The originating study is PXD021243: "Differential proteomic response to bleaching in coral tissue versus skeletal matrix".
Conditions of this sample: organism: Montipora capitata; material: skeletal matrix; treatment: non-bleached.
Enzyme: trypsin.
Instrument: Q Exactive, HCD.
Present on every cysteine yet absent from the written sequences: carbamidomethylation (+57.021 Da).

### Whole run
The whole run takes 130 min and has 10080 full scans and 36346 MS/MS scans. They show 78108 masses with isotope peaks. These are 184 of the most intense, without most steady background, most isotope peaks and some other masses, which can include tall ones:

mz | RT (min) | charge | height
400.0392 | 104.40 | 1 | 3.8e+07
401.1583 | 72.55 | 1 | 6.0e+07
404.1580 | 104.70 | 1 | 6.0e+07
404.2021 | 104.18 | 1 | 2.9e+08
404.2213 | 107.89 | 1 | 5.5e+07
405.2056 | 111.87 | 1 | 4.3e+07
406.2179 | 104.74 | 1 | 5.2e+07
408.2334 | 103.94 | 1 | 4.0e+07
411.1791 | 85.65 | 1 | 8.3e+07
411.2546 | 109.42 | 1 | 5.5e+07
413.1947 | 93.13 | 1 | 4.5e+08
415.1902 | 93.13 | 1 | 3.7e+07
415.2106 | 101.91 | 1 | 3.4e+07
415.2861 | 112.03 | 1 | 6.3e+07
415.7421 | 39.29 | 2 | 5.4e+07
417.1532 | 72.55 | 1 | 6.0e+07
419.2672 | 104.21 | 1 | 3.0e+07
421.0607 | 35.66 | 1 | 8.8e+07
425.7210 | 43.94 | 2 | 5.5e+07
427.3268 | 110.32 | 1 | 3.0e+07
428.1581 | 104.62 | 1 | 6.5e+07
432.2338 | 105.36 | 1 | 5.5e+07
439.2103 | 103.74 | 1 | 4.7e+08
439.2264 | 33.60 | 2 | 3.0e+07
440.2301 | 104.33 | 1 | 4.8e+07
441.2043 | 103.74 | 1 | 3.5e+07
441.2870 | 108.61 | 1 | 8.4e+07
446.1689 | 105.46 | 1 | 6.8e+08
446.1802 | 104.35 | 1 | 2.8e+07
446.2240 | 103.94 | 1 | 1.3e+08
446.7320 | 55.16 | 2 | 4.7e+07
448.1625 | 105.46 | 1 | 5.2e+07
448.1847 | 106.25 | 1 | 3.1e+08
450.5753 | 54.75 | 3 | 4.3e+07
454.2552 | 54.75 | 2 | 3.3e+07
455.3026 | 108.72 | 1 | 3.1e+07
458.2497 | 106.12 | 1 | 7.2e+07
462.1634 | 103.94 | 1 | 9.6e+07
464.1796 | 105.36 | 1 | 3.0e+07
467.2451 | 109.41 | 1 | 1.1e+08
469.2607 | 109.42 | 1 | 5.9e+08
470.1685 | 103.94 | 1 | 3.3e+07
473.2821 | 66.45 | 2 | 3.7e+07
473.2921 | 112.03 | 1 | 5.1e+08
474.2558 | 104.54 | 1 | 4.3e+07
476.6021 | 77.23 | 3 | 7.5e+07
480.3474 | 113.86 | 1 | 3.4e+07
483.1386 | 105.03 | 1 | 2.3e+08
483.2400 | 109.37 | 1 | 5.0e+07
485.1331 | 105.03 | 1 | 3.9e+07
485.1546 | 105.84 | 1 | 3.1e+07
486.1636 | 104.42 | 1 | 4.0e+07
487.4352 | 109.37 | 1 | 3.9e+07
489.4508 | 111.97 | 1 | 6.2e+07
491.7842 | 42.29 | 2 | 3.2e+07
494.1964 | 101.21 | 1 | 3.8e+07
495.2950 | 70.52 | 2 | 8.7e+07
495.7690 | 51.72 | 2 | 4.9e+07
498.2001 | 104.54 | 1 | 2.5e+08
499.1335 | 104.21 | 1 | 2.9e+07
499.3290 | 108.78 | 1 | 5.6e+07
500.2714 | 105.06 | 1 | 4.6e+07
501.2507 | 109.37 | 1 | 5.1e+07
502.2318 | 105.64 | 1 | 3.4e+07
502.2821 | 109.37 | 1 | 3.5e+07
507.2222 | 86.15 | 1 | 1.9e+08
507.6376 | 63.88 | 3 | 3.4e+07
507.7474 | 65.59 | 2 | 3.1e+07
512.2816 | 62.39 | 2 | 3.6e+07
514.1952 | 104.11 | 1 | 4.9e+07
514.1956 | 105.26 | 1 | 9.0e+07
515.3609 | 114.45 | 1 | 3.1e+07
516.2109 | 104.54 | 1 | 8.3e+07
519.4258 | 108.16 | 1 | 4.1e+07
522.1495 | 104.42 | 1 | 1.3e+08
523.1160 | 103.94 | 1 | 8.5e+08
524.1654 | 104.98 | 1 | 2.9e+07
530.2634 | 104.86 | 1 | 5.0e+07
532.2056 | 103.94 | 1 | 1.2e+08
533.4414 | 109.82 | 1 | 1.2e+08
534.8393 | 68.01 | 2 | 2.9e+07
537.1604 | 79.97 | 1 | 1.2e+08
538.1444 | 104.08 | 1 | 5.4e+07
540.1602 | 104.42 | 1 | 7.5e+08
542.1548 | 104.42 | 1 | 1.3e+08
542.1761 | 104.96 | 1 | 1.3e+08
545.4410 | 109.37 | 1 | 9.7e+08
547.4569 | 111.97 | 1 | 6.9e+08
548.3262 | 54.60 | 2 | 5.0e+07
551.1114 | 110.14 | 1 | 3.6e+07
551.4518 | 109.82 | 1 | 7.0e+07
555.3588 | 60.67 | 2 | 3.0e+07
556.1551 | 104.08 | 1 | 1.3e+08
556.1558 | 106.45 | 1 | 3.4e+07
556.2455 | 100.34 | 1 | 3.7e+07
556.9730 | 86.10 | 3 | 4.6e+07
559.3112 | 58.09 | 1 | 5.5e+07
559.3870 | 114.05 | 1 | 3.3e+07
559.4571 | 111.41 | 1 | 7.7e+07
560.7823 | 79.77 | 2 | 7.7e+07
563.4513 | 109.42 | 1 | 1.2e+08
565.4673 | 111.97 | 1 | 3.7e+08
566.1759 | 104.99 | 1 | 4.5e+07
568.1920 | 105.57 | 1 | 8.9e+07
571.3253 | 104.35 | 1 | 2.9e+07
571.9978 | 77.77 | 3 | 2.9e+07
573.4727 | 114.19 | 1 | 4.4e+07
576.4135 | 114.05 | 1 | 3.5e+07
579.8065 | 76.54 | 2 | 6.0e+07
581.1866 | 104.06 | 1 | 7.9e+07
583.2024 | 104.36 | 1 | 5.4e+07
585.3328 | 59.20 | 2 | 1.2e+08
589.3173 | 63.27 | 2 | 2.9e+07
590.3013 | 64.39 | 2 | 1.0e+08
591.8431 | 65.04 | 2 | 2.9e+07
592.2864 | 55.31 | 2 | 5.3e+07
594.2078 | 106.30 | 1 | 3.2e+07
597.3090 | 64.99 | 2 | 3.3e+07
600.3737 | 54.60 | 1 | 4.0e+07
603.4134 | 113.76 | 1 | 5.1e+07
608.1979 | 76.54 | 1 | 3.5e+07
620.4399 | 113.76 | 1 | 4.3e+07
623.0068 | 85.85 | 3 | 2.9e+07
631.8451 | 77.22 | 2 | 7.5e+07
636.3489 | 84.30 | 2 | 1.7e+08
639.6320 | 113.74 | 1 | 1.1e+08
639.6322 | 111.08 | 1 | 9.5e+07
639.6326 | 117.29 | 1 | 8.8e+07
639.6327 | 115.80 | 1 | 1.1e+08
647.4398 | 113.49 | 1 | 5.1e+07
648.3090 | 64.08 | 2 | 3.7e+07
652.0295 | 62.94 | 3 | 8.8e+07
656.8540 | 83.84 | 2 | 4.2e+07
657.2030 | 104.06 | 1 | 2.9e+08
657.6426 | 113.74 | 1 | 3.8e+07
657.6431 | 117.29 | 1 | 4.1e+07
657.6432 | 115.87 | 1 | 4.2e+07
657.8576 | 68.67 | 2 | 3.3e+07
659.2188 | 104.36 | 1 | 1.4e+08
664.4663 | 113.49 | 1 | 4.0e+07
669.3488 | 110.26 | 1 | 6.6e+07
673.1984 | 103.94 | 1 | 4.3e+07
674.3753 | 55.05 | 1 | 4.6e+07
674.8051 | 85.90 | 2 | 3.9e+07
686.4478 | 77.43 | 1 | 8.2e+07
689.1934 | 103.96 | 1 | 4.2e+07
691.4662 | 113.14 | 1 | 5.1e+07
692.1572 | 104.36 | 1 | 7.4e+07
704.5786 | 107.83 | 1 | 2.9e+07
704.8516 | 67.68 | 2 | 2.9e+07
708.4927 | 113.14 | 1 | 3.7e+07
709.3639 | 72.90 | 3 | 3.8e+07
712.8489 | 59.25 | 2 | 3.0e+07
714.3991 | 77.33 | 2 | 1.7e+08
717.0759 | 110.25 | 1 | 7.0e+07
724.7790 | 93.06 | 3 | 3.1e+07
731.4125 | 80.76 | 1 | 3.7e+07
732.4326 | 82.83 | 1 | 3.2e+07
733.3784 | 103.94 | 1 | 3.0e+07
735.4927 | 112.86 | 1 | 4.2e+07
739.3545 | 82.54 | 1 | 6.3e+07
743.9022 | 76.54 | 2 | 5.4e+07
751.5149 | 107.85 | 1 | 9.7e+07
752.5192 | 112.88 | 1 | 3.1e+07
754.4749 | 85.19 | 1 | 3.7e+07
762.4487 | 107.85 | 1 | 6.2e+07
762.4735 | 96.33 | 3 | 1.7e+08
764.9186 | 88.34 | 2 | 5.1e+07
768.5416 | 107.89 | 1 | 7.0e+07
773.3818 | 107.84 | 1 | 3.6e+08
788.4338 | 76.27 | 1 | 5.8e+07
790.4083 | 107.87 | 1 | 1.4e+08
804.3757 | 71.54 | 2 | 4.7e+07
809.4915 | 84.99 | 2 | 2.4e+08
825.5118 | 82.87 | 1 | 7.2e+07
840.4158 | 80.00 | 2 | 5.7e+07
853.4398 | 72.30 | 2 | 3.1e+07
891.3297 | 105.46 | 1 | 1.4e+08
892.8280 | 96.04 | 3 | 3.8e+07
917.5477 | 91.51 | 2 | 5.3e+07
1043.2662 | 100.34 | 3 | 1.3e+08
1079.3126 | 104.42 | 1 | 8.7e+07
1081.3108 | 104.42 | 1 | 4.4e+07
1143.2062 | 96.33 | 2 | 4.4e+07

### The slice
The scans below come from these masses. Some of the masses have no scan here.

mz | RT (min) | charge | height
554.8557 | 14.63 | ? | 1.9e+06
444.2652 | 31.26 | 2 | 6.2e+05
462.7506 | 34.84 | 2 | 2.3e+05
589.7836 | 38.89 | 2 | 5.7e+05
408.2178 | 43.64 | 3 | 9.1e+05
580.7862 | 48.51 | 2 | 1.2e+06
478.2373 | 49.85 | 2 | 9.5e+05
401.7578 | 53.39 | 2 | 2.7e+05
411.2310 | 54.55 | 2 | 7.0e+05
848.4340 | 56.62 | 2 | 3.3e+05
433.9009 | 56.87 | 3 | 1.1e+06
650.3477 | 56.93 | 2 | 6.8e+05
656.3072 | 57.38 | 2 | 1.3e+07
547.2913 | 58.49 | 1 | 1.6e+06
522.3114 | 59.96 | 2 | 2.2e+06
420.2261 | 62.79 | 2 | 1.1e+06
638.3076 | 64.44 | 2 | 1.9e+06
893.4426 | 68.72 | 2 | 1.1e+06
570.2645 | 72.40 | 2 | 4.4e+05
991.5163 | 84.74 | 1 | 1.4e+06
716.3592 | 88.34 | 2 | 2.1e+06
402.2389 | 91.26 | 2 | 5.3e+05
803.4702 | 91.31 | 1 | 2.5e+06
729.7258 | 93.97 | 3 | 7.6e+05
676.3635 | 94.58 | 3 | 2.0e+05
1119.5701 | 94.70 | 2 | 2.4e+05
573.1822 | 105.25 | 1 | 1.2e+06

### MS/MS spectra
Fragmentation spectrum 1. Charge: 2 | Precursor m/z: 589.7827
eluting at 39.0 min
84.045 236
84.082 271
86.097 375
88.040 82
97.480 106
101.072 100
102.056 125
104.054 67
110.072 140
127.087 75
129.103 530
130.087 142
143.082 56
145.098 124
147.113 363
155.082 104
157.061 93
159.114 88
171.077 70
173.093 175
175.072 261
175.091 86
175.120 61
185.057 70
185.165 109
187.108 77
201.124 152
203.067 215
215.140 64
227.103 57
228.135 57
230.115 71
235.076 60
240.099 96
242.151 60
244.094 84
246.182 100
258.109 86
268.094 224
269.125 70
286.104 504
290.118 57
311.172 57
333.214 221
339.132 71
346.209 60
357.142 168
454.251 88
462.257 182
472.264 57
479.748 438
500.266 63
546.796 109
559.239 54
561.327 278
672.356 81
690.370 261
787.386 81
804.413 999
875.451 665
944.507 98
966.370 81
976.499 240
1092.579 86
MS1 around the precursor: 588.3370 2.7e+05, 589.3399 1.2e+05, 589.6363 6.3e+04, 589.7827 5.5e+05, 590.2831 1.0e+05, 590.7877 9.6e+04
Identified fragments: 147.11 = y1 +K | 246.18 = y2 +V | 333.21 = y3 +S | 462.26 = y4 +E | 561.33 = y5 +V | 690.37 = y6 +E | 804.41 = y7 +N | 875.45 = y8 +A | 976.50 = y9 +T | 203.07 = b2 +DS | 129.10 = y1-H2O | 130.09 = y1-NH3 | 672.36 = y6-H2O | 787.39 = y7-NH3 | 479.75 = y9-H2O++ | 185.06 = b2-H2O | 286.10 = b3-H2O | 357.14 = b4-H2O | 88.04 = a1 | 175.07 = a2 | 145.10 = int(TA-CO) | 155.08 = int(TA-H2O) | 159.11 = int(SV-CO) | 173.09 = int(TA) | 187.11 = int(SV) | 244.09 = int(NE) | 84.05 = imm. E-H2O | 84.08 = imm. K-NH3 | 102.06 = imm. E
Best hit: DSTANEVESVK
Match probability: 99%
Could also be: n/a

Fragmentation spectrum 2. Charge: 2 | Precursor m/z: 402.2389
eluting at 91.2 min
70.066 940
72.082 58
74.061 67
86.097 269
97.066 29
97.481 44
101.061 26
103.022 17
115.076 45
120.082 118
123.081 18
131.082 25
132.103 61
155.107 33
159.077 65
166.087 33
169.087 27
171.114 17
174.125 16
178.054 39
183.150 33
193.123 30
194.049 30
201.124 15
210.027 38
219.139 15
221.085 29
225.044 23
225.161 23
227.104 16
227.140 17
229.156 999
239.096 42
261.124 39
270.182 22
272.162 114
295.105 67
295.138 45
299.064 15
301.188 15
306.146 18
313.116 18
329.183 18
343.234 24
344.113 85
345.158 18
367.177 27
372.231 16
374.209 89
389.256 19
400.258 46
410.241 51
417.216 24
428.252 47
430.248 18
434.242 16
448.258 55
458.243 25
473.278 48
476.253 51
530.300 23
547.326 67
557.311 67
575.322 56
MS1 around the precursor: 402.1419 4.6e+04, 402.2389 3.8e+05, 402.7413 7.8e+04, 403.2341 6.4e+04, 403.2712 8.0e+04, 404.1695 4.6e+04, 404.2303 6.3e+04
Identified fragments: 132.10 = y1 +I | 229.16 = y2 +P | 159.08 = b2 +TG | 272.16 = b3 +L | 428.25 = b5 +VG | 575.32 = b6 +F | 410.24 = b5-H2O | 557.31 = b6-H2O | 74.06 = a1 | 131.08 = a2 | 400.26 = a5 | 547.33 = a6 | 171.11 = int(GL) | 270.18 = int(GLV) | 70.07 = imm. P | 72.08 = imm. V | 86.10 = imm. L/I | 120.08 = imm. F
Best hit: TGLVGFPI
Match probability: 95%
Could also be: n/a

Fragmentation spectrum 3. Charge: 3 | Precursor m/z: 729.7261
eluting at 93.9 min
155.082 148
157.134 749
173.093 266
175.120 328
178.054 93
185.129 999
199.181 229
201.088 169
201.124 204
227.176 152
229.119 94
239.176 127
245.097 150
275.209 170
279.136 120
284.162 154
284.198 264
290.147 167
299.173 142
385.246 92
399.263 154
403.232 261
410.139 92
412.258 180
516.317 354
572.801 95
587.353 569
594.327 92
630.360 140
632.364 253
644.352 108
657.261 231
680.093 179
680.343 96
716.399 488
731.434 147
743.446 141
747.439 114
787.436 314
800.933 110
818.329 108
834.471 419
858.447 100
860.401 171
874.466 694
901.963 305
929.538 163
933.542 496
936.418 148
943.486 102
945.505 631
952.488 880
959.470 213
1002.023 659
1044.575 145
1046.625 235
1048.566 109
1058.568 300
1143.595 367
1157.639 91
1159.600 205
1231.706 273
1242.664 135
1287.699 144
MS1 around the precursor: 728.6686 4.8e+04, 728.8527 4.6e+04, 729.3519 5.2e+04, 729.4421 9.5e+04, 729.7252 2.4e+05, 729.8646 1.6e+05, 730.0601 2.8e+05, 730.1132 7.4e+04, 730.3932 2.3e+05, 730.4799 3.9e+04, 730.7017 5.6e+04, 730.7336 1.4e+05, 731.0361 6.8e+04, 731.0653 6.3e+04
Identified fragments: 175.12 = y1 +R | 290.15 = y2 +D | 403.23 = y3 +L | 516.32 = y4 +L | 587.35 = y5 +A | 716.40 = y6 +E | 787.44 = y7 +A | 874.47 = y8 +S | 945.51 = y9 +A | 1044.58 = y10 +V | 1159.60 = y11 +D | 1287.70 = y12 +K | 644.35 = y12++ | 800.93 = y15++ +ELA | 858.45 = y16++ +D | 901.96 = y17++ +S | 952.49 = y18++ +T | 1002.02 = y19++ +V | 1058.57 = y20++ +L | 185.13 = b2 +AL | 284.20 = b3 +V | 385.25 = b4 +T | 1143.60 = b11 | 1242.66 = b12 +V | 943.49 = y18-H2O++ | 157.13 = a2 | 173.09 = int(AE-CO) | 199.18 = int(LL-CO) | 201.09 = int(AE) | 201.12 = int(VT) | 227.18 = int(LL) | 229.12 = int(LD)
Best hit: ALVTSDELAKDVASAEALLDR
Match probability: 99%
Could also be: n/a

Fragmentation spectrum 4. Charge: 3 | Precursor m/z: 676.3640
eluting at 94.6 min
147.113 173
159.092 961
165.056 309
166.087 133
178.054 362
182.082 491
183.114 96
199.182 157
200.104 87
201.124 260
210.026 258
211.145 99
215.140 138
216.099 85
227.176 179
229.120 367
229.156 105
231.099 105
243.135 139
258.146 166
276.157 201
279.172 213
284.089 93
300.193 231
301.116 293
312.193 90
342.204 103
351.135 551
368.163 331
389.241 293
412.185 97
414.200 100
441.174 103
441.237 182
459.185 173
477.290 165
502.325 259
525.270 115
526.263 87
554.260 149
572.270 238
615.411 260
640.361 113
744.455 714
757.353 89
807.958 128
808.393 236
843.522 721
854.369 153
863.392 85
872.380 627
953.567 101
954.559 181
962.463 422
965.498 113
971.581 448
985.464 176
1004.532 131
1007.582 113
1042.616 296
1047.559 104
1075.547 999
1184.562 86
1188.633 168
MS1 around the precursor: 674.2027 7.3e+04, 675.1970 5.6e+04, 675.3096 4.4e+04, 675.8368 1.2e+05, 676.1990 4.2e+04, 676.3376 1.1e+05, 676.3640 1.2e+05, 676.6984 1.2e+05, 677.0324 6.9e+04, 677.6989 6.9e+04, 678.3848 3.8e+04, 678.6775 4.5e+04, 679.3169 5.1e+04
Identified fragments: 147.11 = y1 +K | 276.16 = y2 +E | 389.24 = y3 +I | 502.33 = y4 +L | 615.41 = y5 +L | 744.46 = y6 +E | 843.52 = y7 +V | 971.58 = y8 +Q | 1042.62 = y9 +A | 216.10 = b3 +AGS | 459.19 = b5 +QD | 572.27 = b6 +I | 757.35 = b8 +GQ | 872.38 = b9 +D | 985.46 = b10 +L | 1184.56 = b12 +AQ | 258.15 = y2-H2O | 953.57 = y8-H2O | 954.56 = y8-NH3 | 477.29 = y8-H2O++ | 441.17 = b5-H2O | 554.26 = b6-H2O | 854.37 = b9-H2O | 301.12 = int(GQD) | 342.20 = int(VEL) | 414.20 = int(QDIG)
Best hit: AGSQDIGQDLAQVELLIEK
Match probability: 99%
Could also be: n/a

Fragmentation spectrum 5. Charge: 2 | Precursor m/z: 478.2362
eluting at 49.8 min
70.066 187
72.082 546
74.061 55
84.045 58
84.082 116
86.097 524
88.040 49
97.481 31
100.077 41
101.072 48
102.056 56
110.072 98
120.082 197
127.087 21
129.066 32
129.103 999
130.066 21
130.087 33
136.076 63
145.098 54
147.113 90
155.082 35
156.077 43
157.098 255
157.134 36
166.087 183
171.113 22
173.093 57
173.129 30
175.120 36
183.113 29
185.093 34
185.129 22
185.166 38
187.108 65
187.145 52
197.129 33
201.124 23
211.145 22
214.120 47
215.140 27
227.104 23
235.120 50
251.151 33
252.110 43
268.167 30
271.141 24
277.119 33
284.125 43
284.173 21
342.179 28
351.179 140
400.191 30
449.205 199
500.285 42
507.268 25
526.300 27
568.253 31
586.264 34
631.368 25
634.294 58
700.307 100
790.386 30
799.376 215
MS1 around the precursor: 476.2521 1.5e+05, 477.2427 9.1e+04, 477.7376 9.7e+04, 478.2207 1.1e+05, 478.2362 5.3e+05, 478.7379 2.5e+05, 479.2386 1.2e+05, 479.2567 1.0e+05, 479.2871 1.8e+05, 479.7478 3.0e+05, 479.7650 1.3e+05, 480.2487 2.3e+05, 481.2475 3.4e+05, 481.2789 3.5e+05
Identified fragments: 166.09 = y1 +F | 449.21 = y4 +PGE | 586.26 = y5 +H | 700.31 = y6 +N | 799.38 = y7 +V | 400.19 = y7++ | 157.10 = b2 +GV | 507.27 = b5 +VNH | 790.39 = b8 +PGE | 277.12 = y2-H2O | 568.25 = y5-H2O | 129.10 = a2 | 127.09 = int(PG-CO) | 155.08 = int(PG) | 214.12 = int(VN) | 235.12 = int(HP) | 252.11 = int(NH) | 284.13 = int(PGE) | 351.18 = int(VNH) | 70.07 = imm. P | 72.08 = imm. V | 84.05 = imm. E-H2O | 102.06 = imm. E | 110.07 = imm. H | 120.08 = imm. F
Best hit: GVVNHPGEF
Match probability: 98%
Could also be: n/a

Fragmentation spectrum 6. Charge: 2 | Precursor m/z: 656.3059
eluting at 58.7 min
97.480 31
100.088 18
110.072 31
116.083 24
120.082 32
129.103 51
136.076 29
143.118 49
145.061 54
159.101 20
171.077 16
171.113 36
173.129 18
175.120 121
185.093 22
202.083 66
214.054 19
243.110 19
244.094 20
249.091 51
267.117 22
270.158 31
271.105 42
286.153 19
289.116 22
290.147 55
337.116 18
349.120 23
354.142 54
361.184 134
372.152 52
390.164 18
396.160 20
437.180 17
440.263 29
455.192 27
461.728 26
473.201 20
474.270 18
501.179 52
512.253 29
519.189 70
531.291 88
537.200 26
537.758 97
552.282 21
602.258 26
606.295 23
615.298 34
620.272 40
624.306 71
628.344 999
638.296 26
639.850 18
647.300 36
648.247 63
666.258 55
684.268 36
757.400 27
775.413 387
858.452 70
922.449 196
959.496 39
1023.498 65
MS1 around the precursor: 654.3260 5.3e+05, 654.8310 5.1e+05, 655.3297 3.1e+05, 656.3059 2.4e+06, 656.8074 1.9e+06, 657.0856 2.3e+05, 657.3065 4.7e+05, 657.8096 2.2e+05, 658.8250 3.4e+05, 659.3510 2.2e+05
Identified fragments: 175.12 = y1 +R | 290.15 = y2 +D | 361.18 = y3 +A | 474.27 = y4 +I | 531.29 = y5 +G | 628.34 = y6 +P | 775.41 = y7 +F | 922.45 = y8 +M[Oxidation] | 461.73 = y8++ | 1023.50 = y9 +T | 512.25 = y9++ | 145.06 = b2 +SG | 202.08 = b3 +G | 289.12 = b4 +S | 390.16 = b5 +T | 537.20 = b6 +M[Oxidation] | 684.27 = b7 +F | 757.40 = y7-H2O | 858.45 = y8-CH4SO | 959.50 = y9-CH4SO | 271.11 = b4-H2O | 372.15 = b5-H2O | 473.20 = b6-CH4SO | 519.19 = b6-H2O | 620.27 = b7-CH4SO | 666.26 = b7-H2O | 624.31 = prec-CH4SO++ | 647.30 = prec-H2O++ | 143.12 = int(GI-CO) | 171.11 = int(GI) | 249.09 = int(TM[Oxidation]) | 396.16 = int(TM[Oxidation]F) | 120.08 = imm. F
Best hit: SGGSTM[Oxidation]FPGIADR
Match probability: 99%
Could also be: n/a

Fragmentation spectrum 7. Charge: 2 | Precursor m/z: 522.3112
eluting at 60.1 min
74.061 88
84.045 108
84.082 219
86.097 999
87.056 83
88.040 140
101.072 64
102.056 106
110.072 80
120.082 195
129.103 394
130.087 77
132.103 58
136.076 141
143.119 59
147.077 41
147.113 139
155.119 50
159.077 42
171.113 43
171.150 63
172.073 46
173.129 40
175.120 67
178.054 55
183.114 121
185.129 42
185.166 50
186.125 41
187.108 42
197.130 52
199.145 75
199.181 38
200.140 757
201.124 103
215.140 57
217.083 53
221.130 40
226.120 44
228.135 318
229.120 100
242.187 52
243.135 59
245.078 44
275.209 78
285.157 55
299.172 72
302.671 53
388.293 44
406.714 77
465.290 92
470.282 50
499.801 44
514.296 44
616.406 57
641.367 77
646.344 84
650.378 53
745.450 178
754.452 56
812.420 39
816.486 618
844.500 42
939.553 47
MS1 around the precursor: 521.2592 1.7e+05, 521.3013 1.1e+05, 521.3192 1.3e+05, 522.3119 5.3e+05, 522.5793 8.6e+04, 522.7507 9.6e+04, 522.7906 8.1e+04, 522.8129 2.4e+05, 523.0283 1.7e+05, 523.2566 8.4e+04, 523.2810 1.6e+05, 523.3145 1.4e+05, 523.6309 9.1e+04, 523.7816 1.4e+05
Identified fragments: 147.11 = y1 +K | 275.21 = y2 +K | 388.29 = y3 +L | 616.41 = y5 +DI | 745.45 = y6 +E | 816.49 = y7 +A | 465.29 = y8++ +L | 228.14 = b2 +NL | 299.17 = b3 +A | 129.10 = y1-H2O | 130.09 = y1-NH3 | 87.06 = a1 | 200.14 = a2 | 185.13 = int(LA) | 201.12 = int(DI-CO) | 217.08 = int(ED-CO) | 229.12 = int(DI) | 242.19 = int(LK) | 245.08 = int(ED) | 84.05 = imm. E-H2O | 84.08 = imm. K-NH3 | 86.10 = imm. L/I | 88.04 = imm. D | 102.06 = imm. E
Best hit: NLAEDILKK
Match probability: 90%
Could also be: NIAEDLIKK (10%)

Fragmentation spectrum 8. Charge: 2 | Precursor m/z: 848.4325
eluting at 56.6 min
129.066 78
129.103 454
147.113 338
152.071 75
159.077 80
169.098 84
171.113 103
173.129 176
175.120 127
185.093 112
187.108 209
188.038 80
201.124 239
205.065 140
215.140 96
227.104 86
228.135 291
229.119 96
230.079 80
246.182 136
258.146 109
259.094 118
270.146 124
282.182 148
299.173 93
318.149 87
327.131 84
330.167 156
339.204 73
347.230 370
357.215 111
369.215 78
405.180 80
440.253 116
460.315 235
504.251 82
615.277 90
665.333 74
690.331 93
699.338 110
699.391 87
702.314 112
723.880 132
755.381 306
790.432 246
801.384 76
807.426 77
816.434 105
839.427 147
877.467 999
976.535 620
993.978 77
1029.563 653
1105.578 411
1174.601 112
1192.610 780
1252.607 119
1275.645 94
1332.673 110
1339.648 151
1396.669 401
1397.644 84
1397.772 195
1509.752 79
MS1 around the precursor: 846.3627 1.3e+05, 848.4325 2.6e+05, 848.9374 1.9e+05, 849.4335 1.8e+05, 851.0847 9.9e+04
Identified fragments: 147.11 = y1 +K | 246.18 = y2 +V | 347.23 = y3 +T | 460.32 = y4 +I | 790.43 = y7 +SNE | 877.47 = y8 +S | 976.54 = y9 +V | 1105.58 = y10 +E | 1192.61 = y11 +S | 1339.65 = y12 +M[Oxidation] | 1396.67 = y13 +G | 1509.75 = y14 +I | 755.38 = y14++ | 187.11 = b2 +VS | 357.22 = b4 +IG | 504.25 = b5 +M[Oxidation] | 129.10 = y1-H2O | 1174.60 = y11-H2O | 1275.65 = y12-CH4SO | 1332.67 = y13-CH4SO | 690.33 = y13-NH3++ | 169.10 = b2-H2O | 282.18 = b3-H2O | 339.20 = b4-H2O | 440.25 = b5-CH4SO | 702.31 = b7-H2O | 801.38 = b8-H2O | 816.43 = prec-CH4SO++ | 839.43 = prec-H2O++ | 171.11 = int(IG) | 173.13 = int(SI-CO) | 201.12 = int(SI) | 205.07 = int(GM[Oxidation]) | 215.14 = int(IT) | 229.12 = int(EV) | 258.15 = int(SIG) | 318.15 = int(IGM[Oxidation]) | 405.18 = int(SIGM[Oxidation])
Best hit: VSIGM[Oxidation]SEVSSNEITVK
Match probability: 99%
Could also be: n/a

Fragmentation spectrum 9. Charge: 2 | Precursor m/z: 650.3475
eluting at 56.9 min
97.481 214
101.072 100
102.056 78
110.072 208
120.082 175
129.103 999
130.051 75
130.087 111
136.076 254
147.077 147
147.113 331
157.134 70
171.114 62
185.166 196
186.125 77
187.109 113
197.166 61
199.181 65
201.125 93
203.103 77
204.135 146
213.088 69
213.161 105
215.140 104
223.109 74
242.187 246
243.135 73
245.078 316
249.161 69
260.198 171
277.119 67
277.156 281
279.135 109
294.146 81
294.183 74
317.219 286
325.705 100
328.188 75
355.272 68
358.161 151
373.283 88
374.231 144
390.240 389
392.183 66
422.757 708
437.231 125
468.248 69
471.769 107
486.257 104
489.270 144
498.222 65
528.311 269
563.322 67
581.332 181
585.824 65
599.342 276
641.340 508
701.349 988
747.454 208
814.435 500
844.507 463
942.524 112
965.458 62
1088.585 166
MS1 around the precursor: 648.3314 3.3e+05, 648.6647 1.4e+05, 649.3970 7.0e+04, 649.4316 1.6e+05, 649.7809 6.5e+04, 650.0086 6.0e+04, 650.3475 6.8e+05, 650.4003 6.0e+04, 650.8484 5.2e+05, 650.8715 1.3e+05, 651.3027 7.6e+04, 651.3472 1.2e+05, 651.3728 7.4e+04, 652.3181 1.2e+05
Identified fragments: 147.11 = y1 +K | 204.14 = y2 +G | 317.22 = y3 +L | 489.27 = y5 +GD | 701.35 = y7 +PD | 814.44 = y8 +I | 942.52 = y9 +K | 471.77 = y9++ | 528.31 = y10++ +L | 585.82 = y11++ +D | 245.08 = b2 +ED | 358.16 = b3 +L | 486.26 = b4 +K | 599.34 = b5 +I | 129.10 = y1-H2O | 130.09 = y1-NH3 | 186.13 = y2-H2O | 187.11 = y2-NH3 | 468.25 = b4-H2O | 581.33 = b5-H2O | 965.46 = b9-H2O | 102.06 = a1 | 641.34 = prec-H2O++ | 171.11 = int(LG) | 213.09 = int(PD) | 242.19 = int(LK) | 355.27 = int(LKI) | 498.22 = int(PDGDL)
Best hit: EDLKIPDGDLGK
Match probability: 99%
Could also be: n/a

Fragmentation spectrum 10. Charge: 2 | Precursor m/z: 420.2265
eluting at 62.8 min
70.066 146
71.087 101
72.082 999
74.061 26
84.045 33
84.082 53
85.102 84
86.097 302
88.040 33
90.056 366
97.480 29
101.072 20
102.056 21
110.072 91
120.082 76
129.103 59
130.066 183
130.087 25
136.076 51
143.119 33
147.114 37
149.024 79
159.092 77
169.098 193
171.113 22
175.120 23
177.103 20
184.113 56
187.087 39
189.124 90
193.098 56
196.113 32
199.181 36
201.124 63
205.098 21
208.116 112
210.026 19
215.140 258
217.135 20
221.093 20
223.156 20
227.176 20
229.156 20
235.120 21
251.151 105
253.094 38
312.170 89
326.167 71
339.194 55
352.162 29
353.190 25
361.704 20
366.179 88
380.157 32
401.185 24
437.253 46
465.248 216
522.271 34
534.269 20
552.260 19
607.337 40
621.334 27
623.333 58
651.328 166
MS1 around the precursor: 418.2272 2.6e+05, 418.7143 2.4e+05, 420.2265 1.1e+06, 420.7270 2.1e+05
Identified fragments: 90.06 = y1 +A | 189.12 = y2 +V | 251.15 = b2 +LH | 366.18 = b3 +D | 465.25 = b4 +V | 651.33 = b5 +W | 326.17 = b5++ | 171.11 = y2-H2O | 223.16 = a2 | 437.25 = a4 | 623.33 = a5 | 253.09 = int(HD) | 352.16 = int(HDV) | 401.19 = int(DVW) | 72.08 = imm. V | 86.10 = imm. L/I | 88.04 = imm. D | 110.07 = imm. H | 159.09 = imm. W
Best hit: LHDVWVA
Match probability: 90%
Could also be: n/a

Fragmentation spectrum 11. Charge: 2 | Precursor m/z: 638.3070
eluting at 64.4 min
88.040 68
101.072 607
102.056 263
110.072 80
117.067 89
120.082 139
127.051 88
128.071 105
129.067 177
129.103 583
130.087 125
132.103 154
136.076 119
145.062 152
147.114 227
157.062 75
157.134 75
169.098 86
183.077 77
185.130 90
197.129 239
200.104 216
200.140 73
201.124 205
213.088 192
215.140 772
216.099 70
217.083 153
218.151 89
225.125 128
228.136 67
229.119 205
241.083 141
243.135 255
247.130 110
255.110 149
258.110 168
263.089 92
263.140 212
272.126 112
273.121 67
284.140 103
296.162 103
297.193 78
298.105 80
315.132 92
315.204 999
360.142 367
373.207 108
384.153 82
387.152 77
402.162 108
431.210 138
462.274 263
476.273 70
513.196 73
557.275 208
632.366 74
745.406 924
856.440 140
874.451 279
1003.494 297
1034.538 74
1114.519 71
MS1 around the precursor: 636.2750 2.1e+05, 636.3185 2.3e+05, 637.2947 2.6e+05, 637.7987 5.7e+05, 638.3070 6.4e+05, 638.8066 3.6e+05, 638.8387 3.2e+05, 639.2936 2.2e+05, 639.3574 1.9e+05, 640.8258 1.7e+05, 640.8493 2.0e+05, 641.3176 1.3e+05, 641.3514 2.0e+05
Identified fragments: 147.11 = y1 +K | 218.15 = y2 +A | 315.20 = y3 +P | 462.27 = y4 +F | 745.41 = y6 +PW | 373.21 = y6++ | 874.45 = y7 +E | 1003.49 = y8 +E | 145.06 = b2 +GS | 273.12 = b3 +Q | 402.16 = b4 +E | 129.10 = y1-H2O | 130.09 = y1-NH3 | 200.14 = y2-H2O | 201.12 = y2-NH3 | 297.19 = y3-H2O | 856.44 = y7-H2O | 1114.52 = y9-NH3 | 557.28 = y9-H2O++ | 127.05 = b2-H2O | 255.11 = b3-H2O | 384.15 = b4-H2O | 513.20 = b5-H2O | 117.07 = a2 | 169.10 = int(PA) | 216.10 = int(SQ) | 258.11 = int(QE) | 284.14 = int(PW) | 387.15 = int(QEE) | 431.21 = int(PWF) | 101.07 = imm. Q | 102.06 = imm. E | 120.08 = imm. F
Best hit: GSQEEPWFPAK
Match probability: 99%
Could also be: n/a

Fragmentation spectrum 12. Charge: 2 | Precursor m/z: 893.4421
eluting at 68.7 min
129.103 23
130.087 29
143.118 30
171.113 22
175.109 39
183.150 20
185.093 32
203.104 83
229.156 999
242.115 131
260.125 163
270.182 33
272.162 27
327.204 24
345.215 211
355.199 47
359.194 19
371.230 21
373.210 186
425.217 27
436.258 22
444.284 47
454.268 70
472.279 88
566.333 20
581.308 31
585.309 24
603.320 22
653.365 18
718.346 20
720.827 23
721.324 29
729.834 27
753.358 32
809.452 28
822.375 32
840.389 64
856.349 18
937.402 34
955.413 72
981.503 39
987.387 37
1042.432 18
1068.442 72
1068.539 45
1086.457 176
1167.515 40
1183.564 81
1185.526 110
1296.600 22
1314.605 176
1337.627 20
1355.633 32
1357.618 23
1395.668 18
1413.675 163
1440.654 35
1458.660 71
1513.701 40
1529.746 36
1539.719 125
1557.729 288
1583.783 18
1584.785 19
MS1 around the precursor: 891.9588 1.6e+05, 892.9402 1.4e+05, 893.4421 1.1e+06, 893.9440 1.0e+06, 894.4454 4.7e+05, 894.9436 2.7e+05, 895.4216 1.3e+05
Identified fragments: 229.16 = y2 +PI | 566.33 = y5 +HTV | 653.37 = y6 +S | 809.45 = y8 +GV | 981.50 = y10 +GD | 1068.54 = y11 +S | 1183.56 = y12 +D | 1314.61 = y13 +M | 1413.68 = y14 +V | 1583.78 = y16 +GI | 203.10 = b2 +TT | 260.13 = b3 +G | 373.21 = b4 +I | 472.28 = b5 +V | 603.32 = b6 +M | 718.35 = b7 +D | 1357.62 = b14 | 1458.66 = b15 +T | 729.83 = b15++ | 1557.73 = b16 +V | 1296.60 = y13-H2O | 1395.67 = y14-H2O | 185.09 = b2-H2O | 242.12 = b3-H2O | 355.20 = b4-H2O | 454.27 = b5-H2O | 585.31 = b6-H2O | 1440.65 = b15-H2O | 720.83 = b15-H2O++ | 1539.72 = b16-H2O | 175.11 = a2 | 345.22 = a4 | 444.28 = a5 | 143.12 = int(GI-CO) | 171.11 = int(GI) | 270.18 = int(GIV) | 272.16 = int(TGI) | 371.23 = int(TGIV) | 425.22 = int(VSHT) | 721.32 = b15-H2O++ isotope | 1584.79 = y16 isotope
Best hit: TTGIVMDSGDGVSHTVPI
Match probability: 99%
Could also be: n/a

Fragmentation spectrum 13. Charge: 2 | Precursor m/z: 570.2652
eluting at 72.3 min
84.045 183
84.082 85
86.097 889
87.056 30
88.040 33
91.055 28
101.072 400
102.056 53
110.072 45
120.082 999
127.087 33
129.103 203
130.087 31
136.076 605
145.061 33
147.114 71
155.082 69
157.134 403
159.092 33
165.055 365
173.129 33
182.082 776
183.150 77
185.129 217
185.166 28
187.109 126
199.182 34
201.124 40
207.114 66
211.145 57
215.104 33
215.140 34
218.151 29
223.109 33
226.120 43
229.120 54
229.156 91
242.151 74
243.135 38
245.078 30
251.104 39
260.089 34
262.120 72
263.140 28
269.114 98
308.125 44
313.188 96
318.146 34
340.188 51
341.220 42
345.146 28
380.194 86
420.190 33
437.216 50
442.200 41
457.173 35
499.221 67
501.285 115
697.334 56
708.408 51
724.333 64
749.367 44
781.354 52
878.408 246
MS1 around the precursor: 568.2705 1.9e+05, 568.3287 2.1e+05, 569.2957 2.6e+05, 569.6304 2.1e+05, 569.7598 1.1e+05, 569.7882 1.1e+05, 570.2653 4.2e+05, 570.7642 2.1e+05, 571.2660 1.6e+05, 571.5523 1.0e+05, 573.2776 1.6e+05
Identified fragments: 182.08 = y1 +Y | 345.15 = y2 +Y | 442.20 = y3 +P | 499.22 = y4 +G | 724.33 = y6 +PQ | 781.35 = y7 +G | 878.41 = y8 +P | 262.12 = b3 +GGF | 87.06 = a2 | 318.15 = int(GPY) | 380.19 = int(PGPQ) | 437.22 = int(PGPQG) | 84.05 = imm. Q-NH3 | 101.07 = imm. Q | 120.08 = imm. F | 136.08 = imm. Y
Best hit: GGFPGPQGPYY
Match probability: 99%
Could also be: n/a

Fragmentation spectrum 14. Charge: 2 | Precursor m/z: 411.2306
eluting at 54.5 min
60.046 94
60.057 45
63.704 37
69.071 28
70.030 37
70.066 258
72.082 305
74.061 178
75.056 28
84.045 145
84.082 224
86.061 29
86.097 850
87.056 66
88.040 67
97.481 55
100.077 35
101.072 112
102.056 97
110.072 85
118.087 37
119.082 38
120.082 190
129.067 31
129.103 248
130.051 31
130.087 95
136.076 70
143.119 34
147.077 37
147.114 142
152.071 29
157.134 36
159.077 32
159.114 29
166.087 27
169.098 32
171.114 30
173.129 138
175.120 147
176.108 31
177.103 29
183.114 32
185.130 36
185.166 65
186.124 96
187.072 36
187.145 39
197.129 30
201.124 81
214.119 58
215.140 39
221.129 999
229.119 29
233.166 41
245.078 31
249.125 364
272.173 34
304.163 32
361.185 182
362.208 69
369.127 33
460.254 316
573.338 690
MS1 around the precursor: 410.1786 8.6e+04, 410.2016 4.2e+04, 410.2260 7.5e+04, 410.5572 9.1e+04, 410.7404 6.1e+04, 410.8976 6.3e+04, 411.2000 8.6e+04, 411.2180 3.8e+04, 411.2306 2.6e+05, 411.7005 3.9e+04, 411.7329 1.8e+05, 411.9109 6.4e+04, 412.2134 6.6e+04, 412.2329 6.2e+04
Identified fragments: 175.12 = y1 +R | 361.19 = y3 +AD | 460.25 = y4 +V | 573.34 = y5 +L | 249.13 = b2 +TF | 362.21 = b3 +L | 74.06 = a1 | 221.13 = a2 | 143.12 = int(VA-CO) | 159.08 = int(AD-CO) | 171.11 = int(VA) | 187.07 = int(AD) | 72.08 = imm. V | 86.10 = imm. L/I | 88.04 = imm. D | 120.08 = imm. F
Best hit: TFLVADR
Match probability: 70%
Could also be: TFLVGER (15%)

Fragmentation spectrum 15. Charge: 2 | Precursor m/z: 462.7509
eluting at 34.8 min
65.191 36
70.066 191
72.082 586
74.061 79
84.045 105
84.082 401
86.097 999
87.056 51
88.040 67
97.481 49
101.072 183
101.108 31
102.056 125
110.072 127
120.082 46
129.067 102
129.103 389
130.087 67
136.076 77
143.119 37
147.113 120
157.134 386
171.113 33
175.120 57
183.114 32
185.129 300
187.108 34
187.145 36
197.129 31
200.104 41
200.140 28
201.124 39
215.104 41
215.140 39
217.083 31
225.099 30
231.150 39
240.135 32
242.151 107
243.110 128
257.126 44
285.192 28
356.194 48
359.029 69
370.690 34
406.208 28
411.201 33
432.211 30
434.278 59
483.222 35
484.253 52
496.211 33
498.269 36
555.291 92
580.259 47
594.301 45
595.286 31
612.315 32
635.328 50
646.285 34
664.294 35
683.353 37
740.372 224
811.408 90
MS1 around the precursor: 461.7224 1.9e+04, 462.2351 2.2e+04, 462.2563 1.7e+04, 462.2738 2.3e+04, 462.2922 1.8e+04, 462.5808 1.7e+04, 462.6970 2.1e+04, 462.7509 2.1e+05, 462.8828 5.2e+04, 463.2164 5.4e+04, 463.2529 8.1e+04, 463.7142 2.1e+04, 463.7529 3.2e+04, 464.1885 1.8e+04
Identified fragments: 243.11 = y2 +HS | 356.19 = y3 +I | 484.25 = y4 +Q | 612.32 = y5 +Q | 683.35 = y6 +A | 740.37 = y7 +G | 370.69 = y7++ | 811.41 = y8 +A | 406.21 = y8++ | 185.13 = b2 +LA | 242.15 = b3 +G | 88.04 = y1-H2O | 225.10 = y2-H2O | 594.30 = y5-H2O | 595.29 = y5-NH3 | 157.13 = a2 | 129.07 = int(AG) | 200.10 = int(AQ) | 257.13 = int(QQ) | 84.05 = imm. Q-NH3 | 86.10 = imm. L/I | 101.07 = imm. Q | 110.07 = imm. H
Best hit: LAGAQQIHS
Match probability: 99%
Could also be: n/a

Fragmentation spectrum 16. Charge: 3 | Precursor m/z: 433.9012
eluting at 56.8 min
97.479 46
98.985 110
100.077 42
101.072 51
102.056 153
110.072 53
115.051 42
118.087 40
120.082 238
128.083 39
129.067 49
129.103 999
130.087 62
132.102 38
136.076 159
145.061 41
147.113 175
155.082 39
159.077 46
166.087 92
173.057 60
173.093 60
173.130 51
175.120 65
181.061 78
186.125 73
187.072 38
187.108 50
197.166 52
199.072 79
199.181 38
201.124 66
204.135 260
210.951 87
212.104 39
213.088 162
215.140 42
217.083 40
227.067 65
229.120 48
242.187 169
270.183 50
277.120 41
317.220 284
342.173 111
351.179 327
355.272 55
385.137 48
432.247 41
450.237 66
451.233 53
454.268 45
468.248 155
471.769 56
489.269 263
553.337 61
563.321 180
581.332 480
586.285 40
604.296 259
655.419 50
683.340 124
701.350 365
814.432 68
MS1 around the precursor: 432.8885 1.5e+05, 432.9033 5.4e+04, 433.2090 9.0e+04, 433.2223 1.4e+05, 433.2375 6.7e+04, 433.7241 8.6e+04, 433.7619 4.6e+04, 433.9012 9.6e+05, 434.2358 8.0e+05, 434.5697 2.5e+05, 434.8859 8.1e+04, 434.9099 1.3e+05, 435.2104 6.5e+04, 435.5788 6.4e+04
Same neutral mass as scan 9, in a different charge state and at about the same time. Recurring here: that scan's y1, y2, y3, y5, y7, y8 and y9++.
Identified fragments: 147.11 = y1 +K | 204.14 = y2 +G | 317.22 = y3 +L | 432.25 = y4 +D | 489.27 = y5 +G | 604.30 = y6 +D | 701.35 = y7 +P | 351.18 = y7++ | 814.43 = y8 +I | 471.77 = y9++ +K | 129.10 = y1-H2O | 130.09 = y1-NH3 | 186.13 = y2-H2O | 187.11 = y2-NH3 | 586.29 = y6-H2O | 683.34 = y7-H2O | 342.17 = y7-H2O++ | 227.07 = b2-H2O | 468.25 = b4-H2O | 581.33 = b5-H2O | 102.06 = a1 | 217.08 = a2 | 145.06 = int(DG-CO) | 173.06 = int(DG) | 201.12 = int(DL-CO) | 213.09 = int(PD) | 229.12 = int(DL) | 242.19 = int(LK) | 355.27 = int(LKI) | 385.14 = int(PDGD) | 454.27 = int(KIPD)
Best hit: EDLKIPDGDLGK
Match probability: 99%
Could also be: n/a

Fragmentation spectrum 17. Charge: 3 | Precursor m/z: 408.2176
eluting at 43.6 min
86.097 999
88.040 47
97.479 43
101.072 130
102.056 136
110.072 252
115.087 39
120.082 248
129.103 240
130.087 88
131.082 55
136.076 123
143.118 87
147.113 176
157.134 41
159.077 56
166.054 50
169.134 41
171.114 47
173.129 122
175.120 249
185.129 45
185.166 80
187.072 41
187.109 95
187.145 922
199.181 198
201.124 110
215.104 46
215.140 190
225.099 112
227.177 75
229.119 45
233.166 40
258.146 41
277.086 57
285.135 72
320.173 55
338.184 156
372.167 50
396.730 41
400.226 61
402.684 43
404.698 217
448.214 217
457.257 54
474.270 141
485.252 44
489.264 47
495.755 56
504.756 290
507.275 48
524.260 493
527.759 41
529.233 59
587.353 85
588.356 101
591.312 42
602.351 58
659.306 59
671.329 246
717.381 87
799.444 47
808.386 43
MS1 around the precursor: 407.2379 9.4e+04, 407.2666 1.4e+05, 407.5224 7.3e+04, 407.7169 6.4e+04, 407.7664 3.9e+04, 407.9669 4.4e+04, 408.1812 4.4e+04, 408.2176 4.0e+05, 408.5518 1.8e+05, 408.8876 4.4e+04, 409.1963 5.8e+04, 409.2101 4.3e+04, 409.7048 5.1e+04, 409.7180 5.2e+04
Identified fragments: 175.12 = y1 +R | 524.26 = y4 +PHD | 671.33 = y5 +F | 808.39 = y6 +H | 404.70 = y6++ | 448.21 = y7++ +S | 504.76 = y8++ +I | 215.14 = b2 +TI | 495.76 = y8-H2O++ | 187.15 = a2 | 173.13 = int(IS-CO) | 199.18 = int(II-CO) | 201.12 = int(IS) | 225.10 = int(SH) | 227.18 = int(II) | 285.14 = int(HF) | 320.17 = int(ISH-H2O) | 338.18 = int(ISH) | 372.17 = int(SHF) | 485.25 = int(ISHF) | 86.10 = imm. L/I | 88.04 = imm. D | 110.07 = imm. H | 120.08 = imm. F
Best hit: TIISHFPHDR
Match probability: 99%
Could also be: n/a

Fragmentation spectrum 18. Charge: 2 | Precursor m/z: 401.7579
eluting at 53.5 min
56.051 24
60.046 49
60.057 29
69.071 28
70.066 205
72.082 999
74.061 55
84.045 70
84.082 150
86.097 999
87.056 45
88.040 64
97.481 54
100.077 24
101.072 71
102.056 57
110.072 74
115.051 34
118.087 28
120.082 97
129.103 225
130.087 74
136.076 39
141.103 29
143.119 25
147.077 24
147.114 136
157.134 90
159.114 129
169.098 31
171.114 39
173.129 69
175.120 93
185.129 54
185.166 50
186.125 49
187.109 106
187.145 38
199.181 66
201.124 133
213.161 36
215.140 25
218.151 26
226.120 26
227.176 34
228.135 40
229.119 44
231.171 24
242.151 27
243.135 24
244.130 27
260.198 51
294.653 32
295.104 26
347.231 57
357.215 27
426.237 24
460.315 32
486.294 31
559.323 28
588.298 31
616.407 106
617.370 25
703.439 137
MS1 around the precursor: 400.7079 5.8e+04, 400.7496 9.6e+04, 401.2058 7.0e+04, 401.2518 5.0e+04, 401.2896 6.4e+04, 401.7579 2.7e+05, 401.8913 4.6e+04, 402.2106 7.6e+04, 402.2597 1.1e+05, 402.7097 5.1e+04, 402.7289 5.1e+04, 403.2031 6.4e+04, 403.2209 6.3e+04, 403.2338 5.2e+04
Identified fragments: 147.11 = y1 +K | 260.20 = y2 +L | 347.23 = y3 +S | 460.32 = y4 +I | 616.41 = y6 +GV | 703.44 = y7 +S | 187.11 = b2 +VS | 244.13 = b3 +G | 129.10 = y1-H2O | 130.09 = y1-NH3 | 169.10 = b2-H2O | 226.12 = b3-H2O | 159.11 = a2 | 173.13 = int(IS-CO) | 185.17 = int(VI-CO) | 201.12 = int(IS) | 213.16 = int(VI) | 357.22 = int(SGVI) | 60.05 = imm. S | 72.08 = imm. V | 84.08 = imm. K-NH3 | 86.10 = imm. L/I
Best hit: VSGVISLK
Match probability: 99%
Could also be: n/a

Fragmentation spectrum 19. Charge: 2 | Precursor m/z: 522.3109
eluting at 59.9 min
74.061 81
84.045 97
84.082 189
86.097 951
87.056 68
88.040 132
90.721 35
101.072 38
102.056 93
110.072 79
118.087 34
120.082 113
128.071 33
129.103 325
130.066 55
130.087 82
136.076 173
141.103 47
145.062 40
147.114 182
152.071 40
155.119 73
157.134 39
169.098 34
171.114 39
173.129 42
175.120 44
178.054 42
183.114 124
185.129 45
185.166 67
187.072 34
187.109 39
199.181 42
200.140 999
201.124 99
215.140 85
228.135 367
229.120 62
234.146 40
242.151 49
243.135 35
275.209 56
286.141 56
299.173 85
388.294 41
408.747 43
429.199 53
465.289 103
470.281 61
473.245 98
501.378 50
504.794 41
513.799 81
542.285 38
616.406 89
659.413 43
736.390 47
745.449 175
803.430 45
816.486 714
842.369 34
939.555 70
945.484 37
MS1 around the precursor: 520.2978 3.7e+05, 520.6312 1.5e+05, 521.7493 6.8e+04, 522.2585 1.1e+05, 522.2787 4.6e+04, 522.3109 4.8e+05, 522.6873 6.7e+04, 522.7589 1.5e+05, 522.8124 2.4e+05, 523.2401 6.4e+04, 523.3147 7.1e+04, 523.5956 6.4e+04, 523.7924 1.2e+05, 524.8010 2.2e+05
Same precursor as scan 7 and at about the same time. Shared peaks include that scan's b3, y1, y2, y3, y5, y6, y7 and y8++.
Identified fragments: 147.11 = y1 +K | 275.21 = y2 +K | 388.29 = y3 +L | 501.38 = y4 +I | 616.41 = y5 +D | 745.45 = y6 +E | 816.49 = y7 +A | 408.75 = y7++ | 465.29 = y8++ +L | 228.14 = b2 +NL | 299.17 = b3 +A | 129.10 = y1-H2O | 130.09 = y1-NH3 | 87.06 = a1 | 200.14 = a2 | 513.80 = prec-NH3++ | 157.13 = int(LA-CO) | 185.13 = int(LA) | 201.12 = int(DI-CO) | 229.12 = int(DI) | 429.20 = int(LAED) | 84.05 = imm. E-H2O | 84.08 = imm. K-NH3 | 86.10 = imm. L/I | 88.04 = imm. D | 102.06 = imm. E
Best hit: NLAEDILKK
Match probability: 90%
Could also be: NIAEDLIKK (10%)

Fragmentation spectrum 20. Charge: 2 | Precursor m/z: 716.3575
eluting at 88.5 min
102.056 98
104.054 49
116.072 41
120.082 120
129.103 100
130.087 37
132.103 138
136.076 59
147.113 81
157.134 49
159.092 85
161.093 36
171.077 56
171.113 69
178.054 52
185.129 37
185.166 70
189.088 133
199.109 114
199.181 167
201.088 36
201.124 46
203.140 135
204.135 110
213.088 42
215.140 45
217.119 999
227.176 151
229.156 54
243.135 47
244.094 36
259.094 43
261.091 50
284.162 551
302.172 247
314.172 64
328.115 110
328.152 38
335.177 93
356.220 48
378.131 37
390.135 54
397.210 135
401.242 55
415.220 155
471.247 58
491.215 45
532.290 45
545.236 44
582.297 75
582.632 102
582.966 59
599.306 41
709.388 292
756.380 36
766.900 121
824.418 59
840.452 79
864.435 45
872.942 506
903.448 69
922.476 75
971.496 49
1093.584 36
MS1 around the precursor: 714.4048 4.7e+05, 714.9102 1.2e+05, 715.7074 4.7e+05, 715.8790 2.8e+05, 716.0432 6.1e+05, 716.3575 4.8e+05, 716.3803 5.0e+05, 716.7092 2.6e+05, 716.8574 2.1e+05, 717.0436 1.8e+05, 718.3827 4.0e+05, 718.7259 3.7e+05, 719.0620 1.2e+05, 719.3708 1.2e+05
Identified fragments: 132.10 = y1 +L | 203.14 = y2 +A | 227.18 = b2 +IL | 356.22 = b3 +E | 471.25 = b4 +D | 840.45 = b8 | 971.50 = b9 +M | 185.13 = y2-H2O | 314.17 = y3-H2O | 199.18 = a2 | 102.06 = imm. E | 104.05 = imm. M
Best hit: ILEDLGAQMEEAL
Match probability: 90%
Could also be: n/a

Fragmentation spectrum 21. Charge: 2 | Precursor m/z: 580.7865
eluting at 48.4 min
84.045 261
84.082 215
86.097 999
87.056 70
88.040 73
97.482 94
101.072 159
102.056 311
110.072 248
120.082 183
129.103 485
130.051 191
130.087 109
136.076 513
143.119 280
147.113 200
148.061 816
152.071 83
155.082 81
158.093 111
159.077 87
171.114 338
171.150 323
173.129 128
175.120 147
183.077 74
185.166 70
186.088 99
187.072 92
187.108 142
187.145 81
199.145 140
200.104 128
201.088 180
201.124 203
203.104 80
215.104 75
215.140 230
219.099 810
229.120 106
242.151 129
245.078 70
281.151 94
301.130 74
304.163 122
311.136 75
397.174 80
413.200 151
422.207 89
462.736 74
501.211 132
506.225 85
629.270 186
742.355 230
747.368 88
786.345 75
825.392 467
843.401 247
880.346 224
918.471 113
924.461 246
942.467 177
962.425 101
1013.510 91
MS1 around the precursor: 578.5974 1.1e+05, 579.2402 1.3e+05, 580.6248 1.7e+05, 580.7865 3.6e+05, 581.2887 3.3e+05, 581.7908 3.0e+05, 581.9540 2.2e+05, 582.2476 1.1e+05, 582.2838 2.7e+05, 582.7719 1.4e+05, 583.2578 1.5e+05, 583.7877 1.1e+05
Identified fragments: 148.06 = y1 +E | 219.10 = y2 +A | 501.21 = b4 | 629.27 = b5 +Q | 742.36 = b6 +L | 843.40 = b7 +T | 422.21 = b7++ | 942.47 = b8 +V | 1013.51 = b9 +A | 130.05 = y1-H2O | 201.09 = y2-H2O | 825.39 = b7-H2O | 413.20 = b7-H2O++ | 924.46 = b8-H2O | 462.74 = b8-H2O++ | 143.12 = int(VA-CO) | 171.11 = int(VA) | 173.13 = int(TV-CO) | 187.15 = int(LT-CO) | 201.12 = int(TV) | 215.14 = int(LT) | 242.15 = int(QL) | 301.13 = int(YH) | 84.05 = imm. E-H2O | 86.10 = imm. L/I | 101.07 = imm. Q | 102.06 = imm. E | 110.07 = imm. H | 136.08 = imm. Y
Best hit: AYHEQLTVAE
Match probability: 99%
Could also be: n/a

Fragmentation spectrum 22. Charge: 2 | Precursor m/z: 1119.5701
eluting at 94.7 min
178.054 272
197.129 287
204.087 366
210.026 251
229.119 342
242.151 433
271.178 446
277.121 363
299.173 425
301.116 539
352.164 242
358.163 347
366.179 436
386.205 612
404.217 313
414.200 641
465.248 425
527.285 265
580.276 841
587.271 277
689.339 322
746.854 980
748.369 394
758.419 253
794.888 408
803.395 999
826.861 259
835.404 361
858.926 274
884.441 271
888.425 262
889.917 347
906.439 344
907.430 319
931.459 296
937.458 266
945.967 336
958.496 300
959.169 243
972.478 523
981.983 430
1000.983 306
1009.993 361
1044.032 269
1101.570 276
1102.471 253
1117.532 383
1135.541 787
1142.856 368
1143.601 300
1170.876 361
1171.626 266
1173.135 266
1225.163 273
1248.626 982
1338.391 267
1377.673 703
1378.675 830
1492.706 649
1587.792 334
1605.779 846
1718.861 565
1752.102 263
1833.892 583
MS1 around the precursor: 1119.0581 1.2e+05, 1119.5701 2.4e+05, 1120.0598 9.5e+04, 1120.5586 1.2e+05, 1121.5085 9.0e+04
Identified fragments: none made
Best hit: no peptide assigned

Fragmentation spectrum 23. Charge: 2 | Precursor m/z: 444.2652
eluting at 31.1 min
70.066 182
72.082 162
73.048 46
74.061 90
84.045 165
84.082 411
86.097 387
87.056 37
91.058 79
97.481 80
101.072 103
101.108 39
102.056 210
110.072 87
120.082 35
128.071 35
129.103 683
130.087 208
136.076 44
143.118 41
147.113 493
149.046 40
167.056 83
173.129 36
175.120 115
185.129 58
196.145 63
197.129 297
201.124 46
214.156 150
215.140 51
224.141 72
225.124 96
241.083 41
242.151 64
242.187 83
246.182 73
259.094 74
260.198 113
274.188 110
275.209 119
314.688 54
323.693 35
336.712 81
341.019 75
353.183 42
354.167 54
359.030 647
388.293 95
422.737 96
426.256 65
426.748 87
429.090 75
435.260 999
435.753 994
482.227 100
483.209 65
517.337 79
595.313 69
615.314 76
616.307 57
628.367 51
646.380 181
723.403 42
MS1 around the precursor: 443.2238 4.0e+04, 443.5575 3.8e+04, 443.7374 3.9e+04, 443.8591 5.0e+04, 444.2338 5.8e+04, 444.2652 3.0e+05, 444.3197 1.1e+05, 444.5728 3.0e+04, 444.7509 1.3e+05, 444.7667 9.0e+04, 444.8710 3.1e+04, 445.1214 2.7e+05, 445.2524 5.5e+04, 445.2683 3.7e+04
Identified fragments: 147.11 = y1 +K | 260.20 = y2 +L | 388.29 = y3 +K | 517.34 = y4 +E | 646.38 = y5 +E | 323.69 = y5++ | 242.15 = b2 +QL | 129.10 = y1-H2O | 130.09 = y1-NH3 | 242.19 = y2-H2O | 628.37 = y5-H2O | 314.69 = y5-H2O++ | 224.14 = b2-H2O | 225.12 = b2-NH3 | 353.18 = b3-H2O | 354.17 = b3-NH3 | 482.23 = b4-H2O | 483.21 = b4-NH3 | 723.40 = b6-H2O | 101.07 = a1 | 214.16 = a2 | 435.26 = prec-H2O++ | 435.75 = prec-NH3++ | 241.08 = int(EE-H2O) | 259.09 = int(EE) | 84.05 = imm. E-H2O | 84.08 = imm. K-NH3 | 86.10 = imm. L/I | 101.11 = imm. K | 102.06 = imm. E
Best hit: QLEEKLK
Match probability: 75%
Could also be: QLEEIKK (20%)

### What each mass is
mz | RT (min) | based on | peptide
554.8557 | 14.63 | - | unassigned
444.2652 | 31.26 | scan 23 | QLEEKLK (uncertain)
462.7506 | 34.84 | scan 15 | LAGAQQIHS
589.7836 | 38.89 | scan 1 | DSTANEVESVK
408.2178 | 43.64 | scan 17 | TIISHFPHDR
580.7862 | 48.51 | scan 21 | AYHEQLTVAE
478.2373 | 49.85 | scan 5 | GVVNHPGEF
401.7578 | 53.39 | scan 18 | VSGVISLK
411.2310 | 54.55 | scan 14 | TFLVADR (uncertain)
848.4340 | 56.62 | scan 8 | VSIGM[Oxidation]SEVSSNEITVK
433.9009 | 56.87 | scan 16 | EDLKIPDGDLGK
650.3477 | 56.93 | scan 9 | EDLKIPDGDLGK
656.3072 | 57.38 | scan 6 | SGGSTM[Oxidation]FPGIADR
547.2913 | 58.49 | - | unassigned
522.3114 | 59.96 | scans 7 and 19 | NLAEDILKK
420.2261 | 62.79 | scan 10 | LHDVWVA
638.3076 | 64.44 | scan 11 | GSQEEPWFPAK
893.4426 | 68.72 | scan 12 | TTGIVMDSGDGVSHTVPI
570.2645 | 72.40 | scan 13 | GGFPGPQGPYY
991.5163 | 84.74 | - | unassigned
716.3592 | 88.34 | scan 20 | ILEDLGAQMEEAL
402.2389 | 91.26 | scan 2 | TGLVGFPI
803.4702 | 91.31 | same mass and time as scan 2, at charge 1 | TGLVGFPI
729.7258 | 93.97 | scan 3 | ALVTSDELAKDVASAEALLDR
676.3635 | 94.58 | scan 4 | AGSQDIGQDLAQVELLIEK
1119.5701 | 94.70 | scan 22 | unassigned
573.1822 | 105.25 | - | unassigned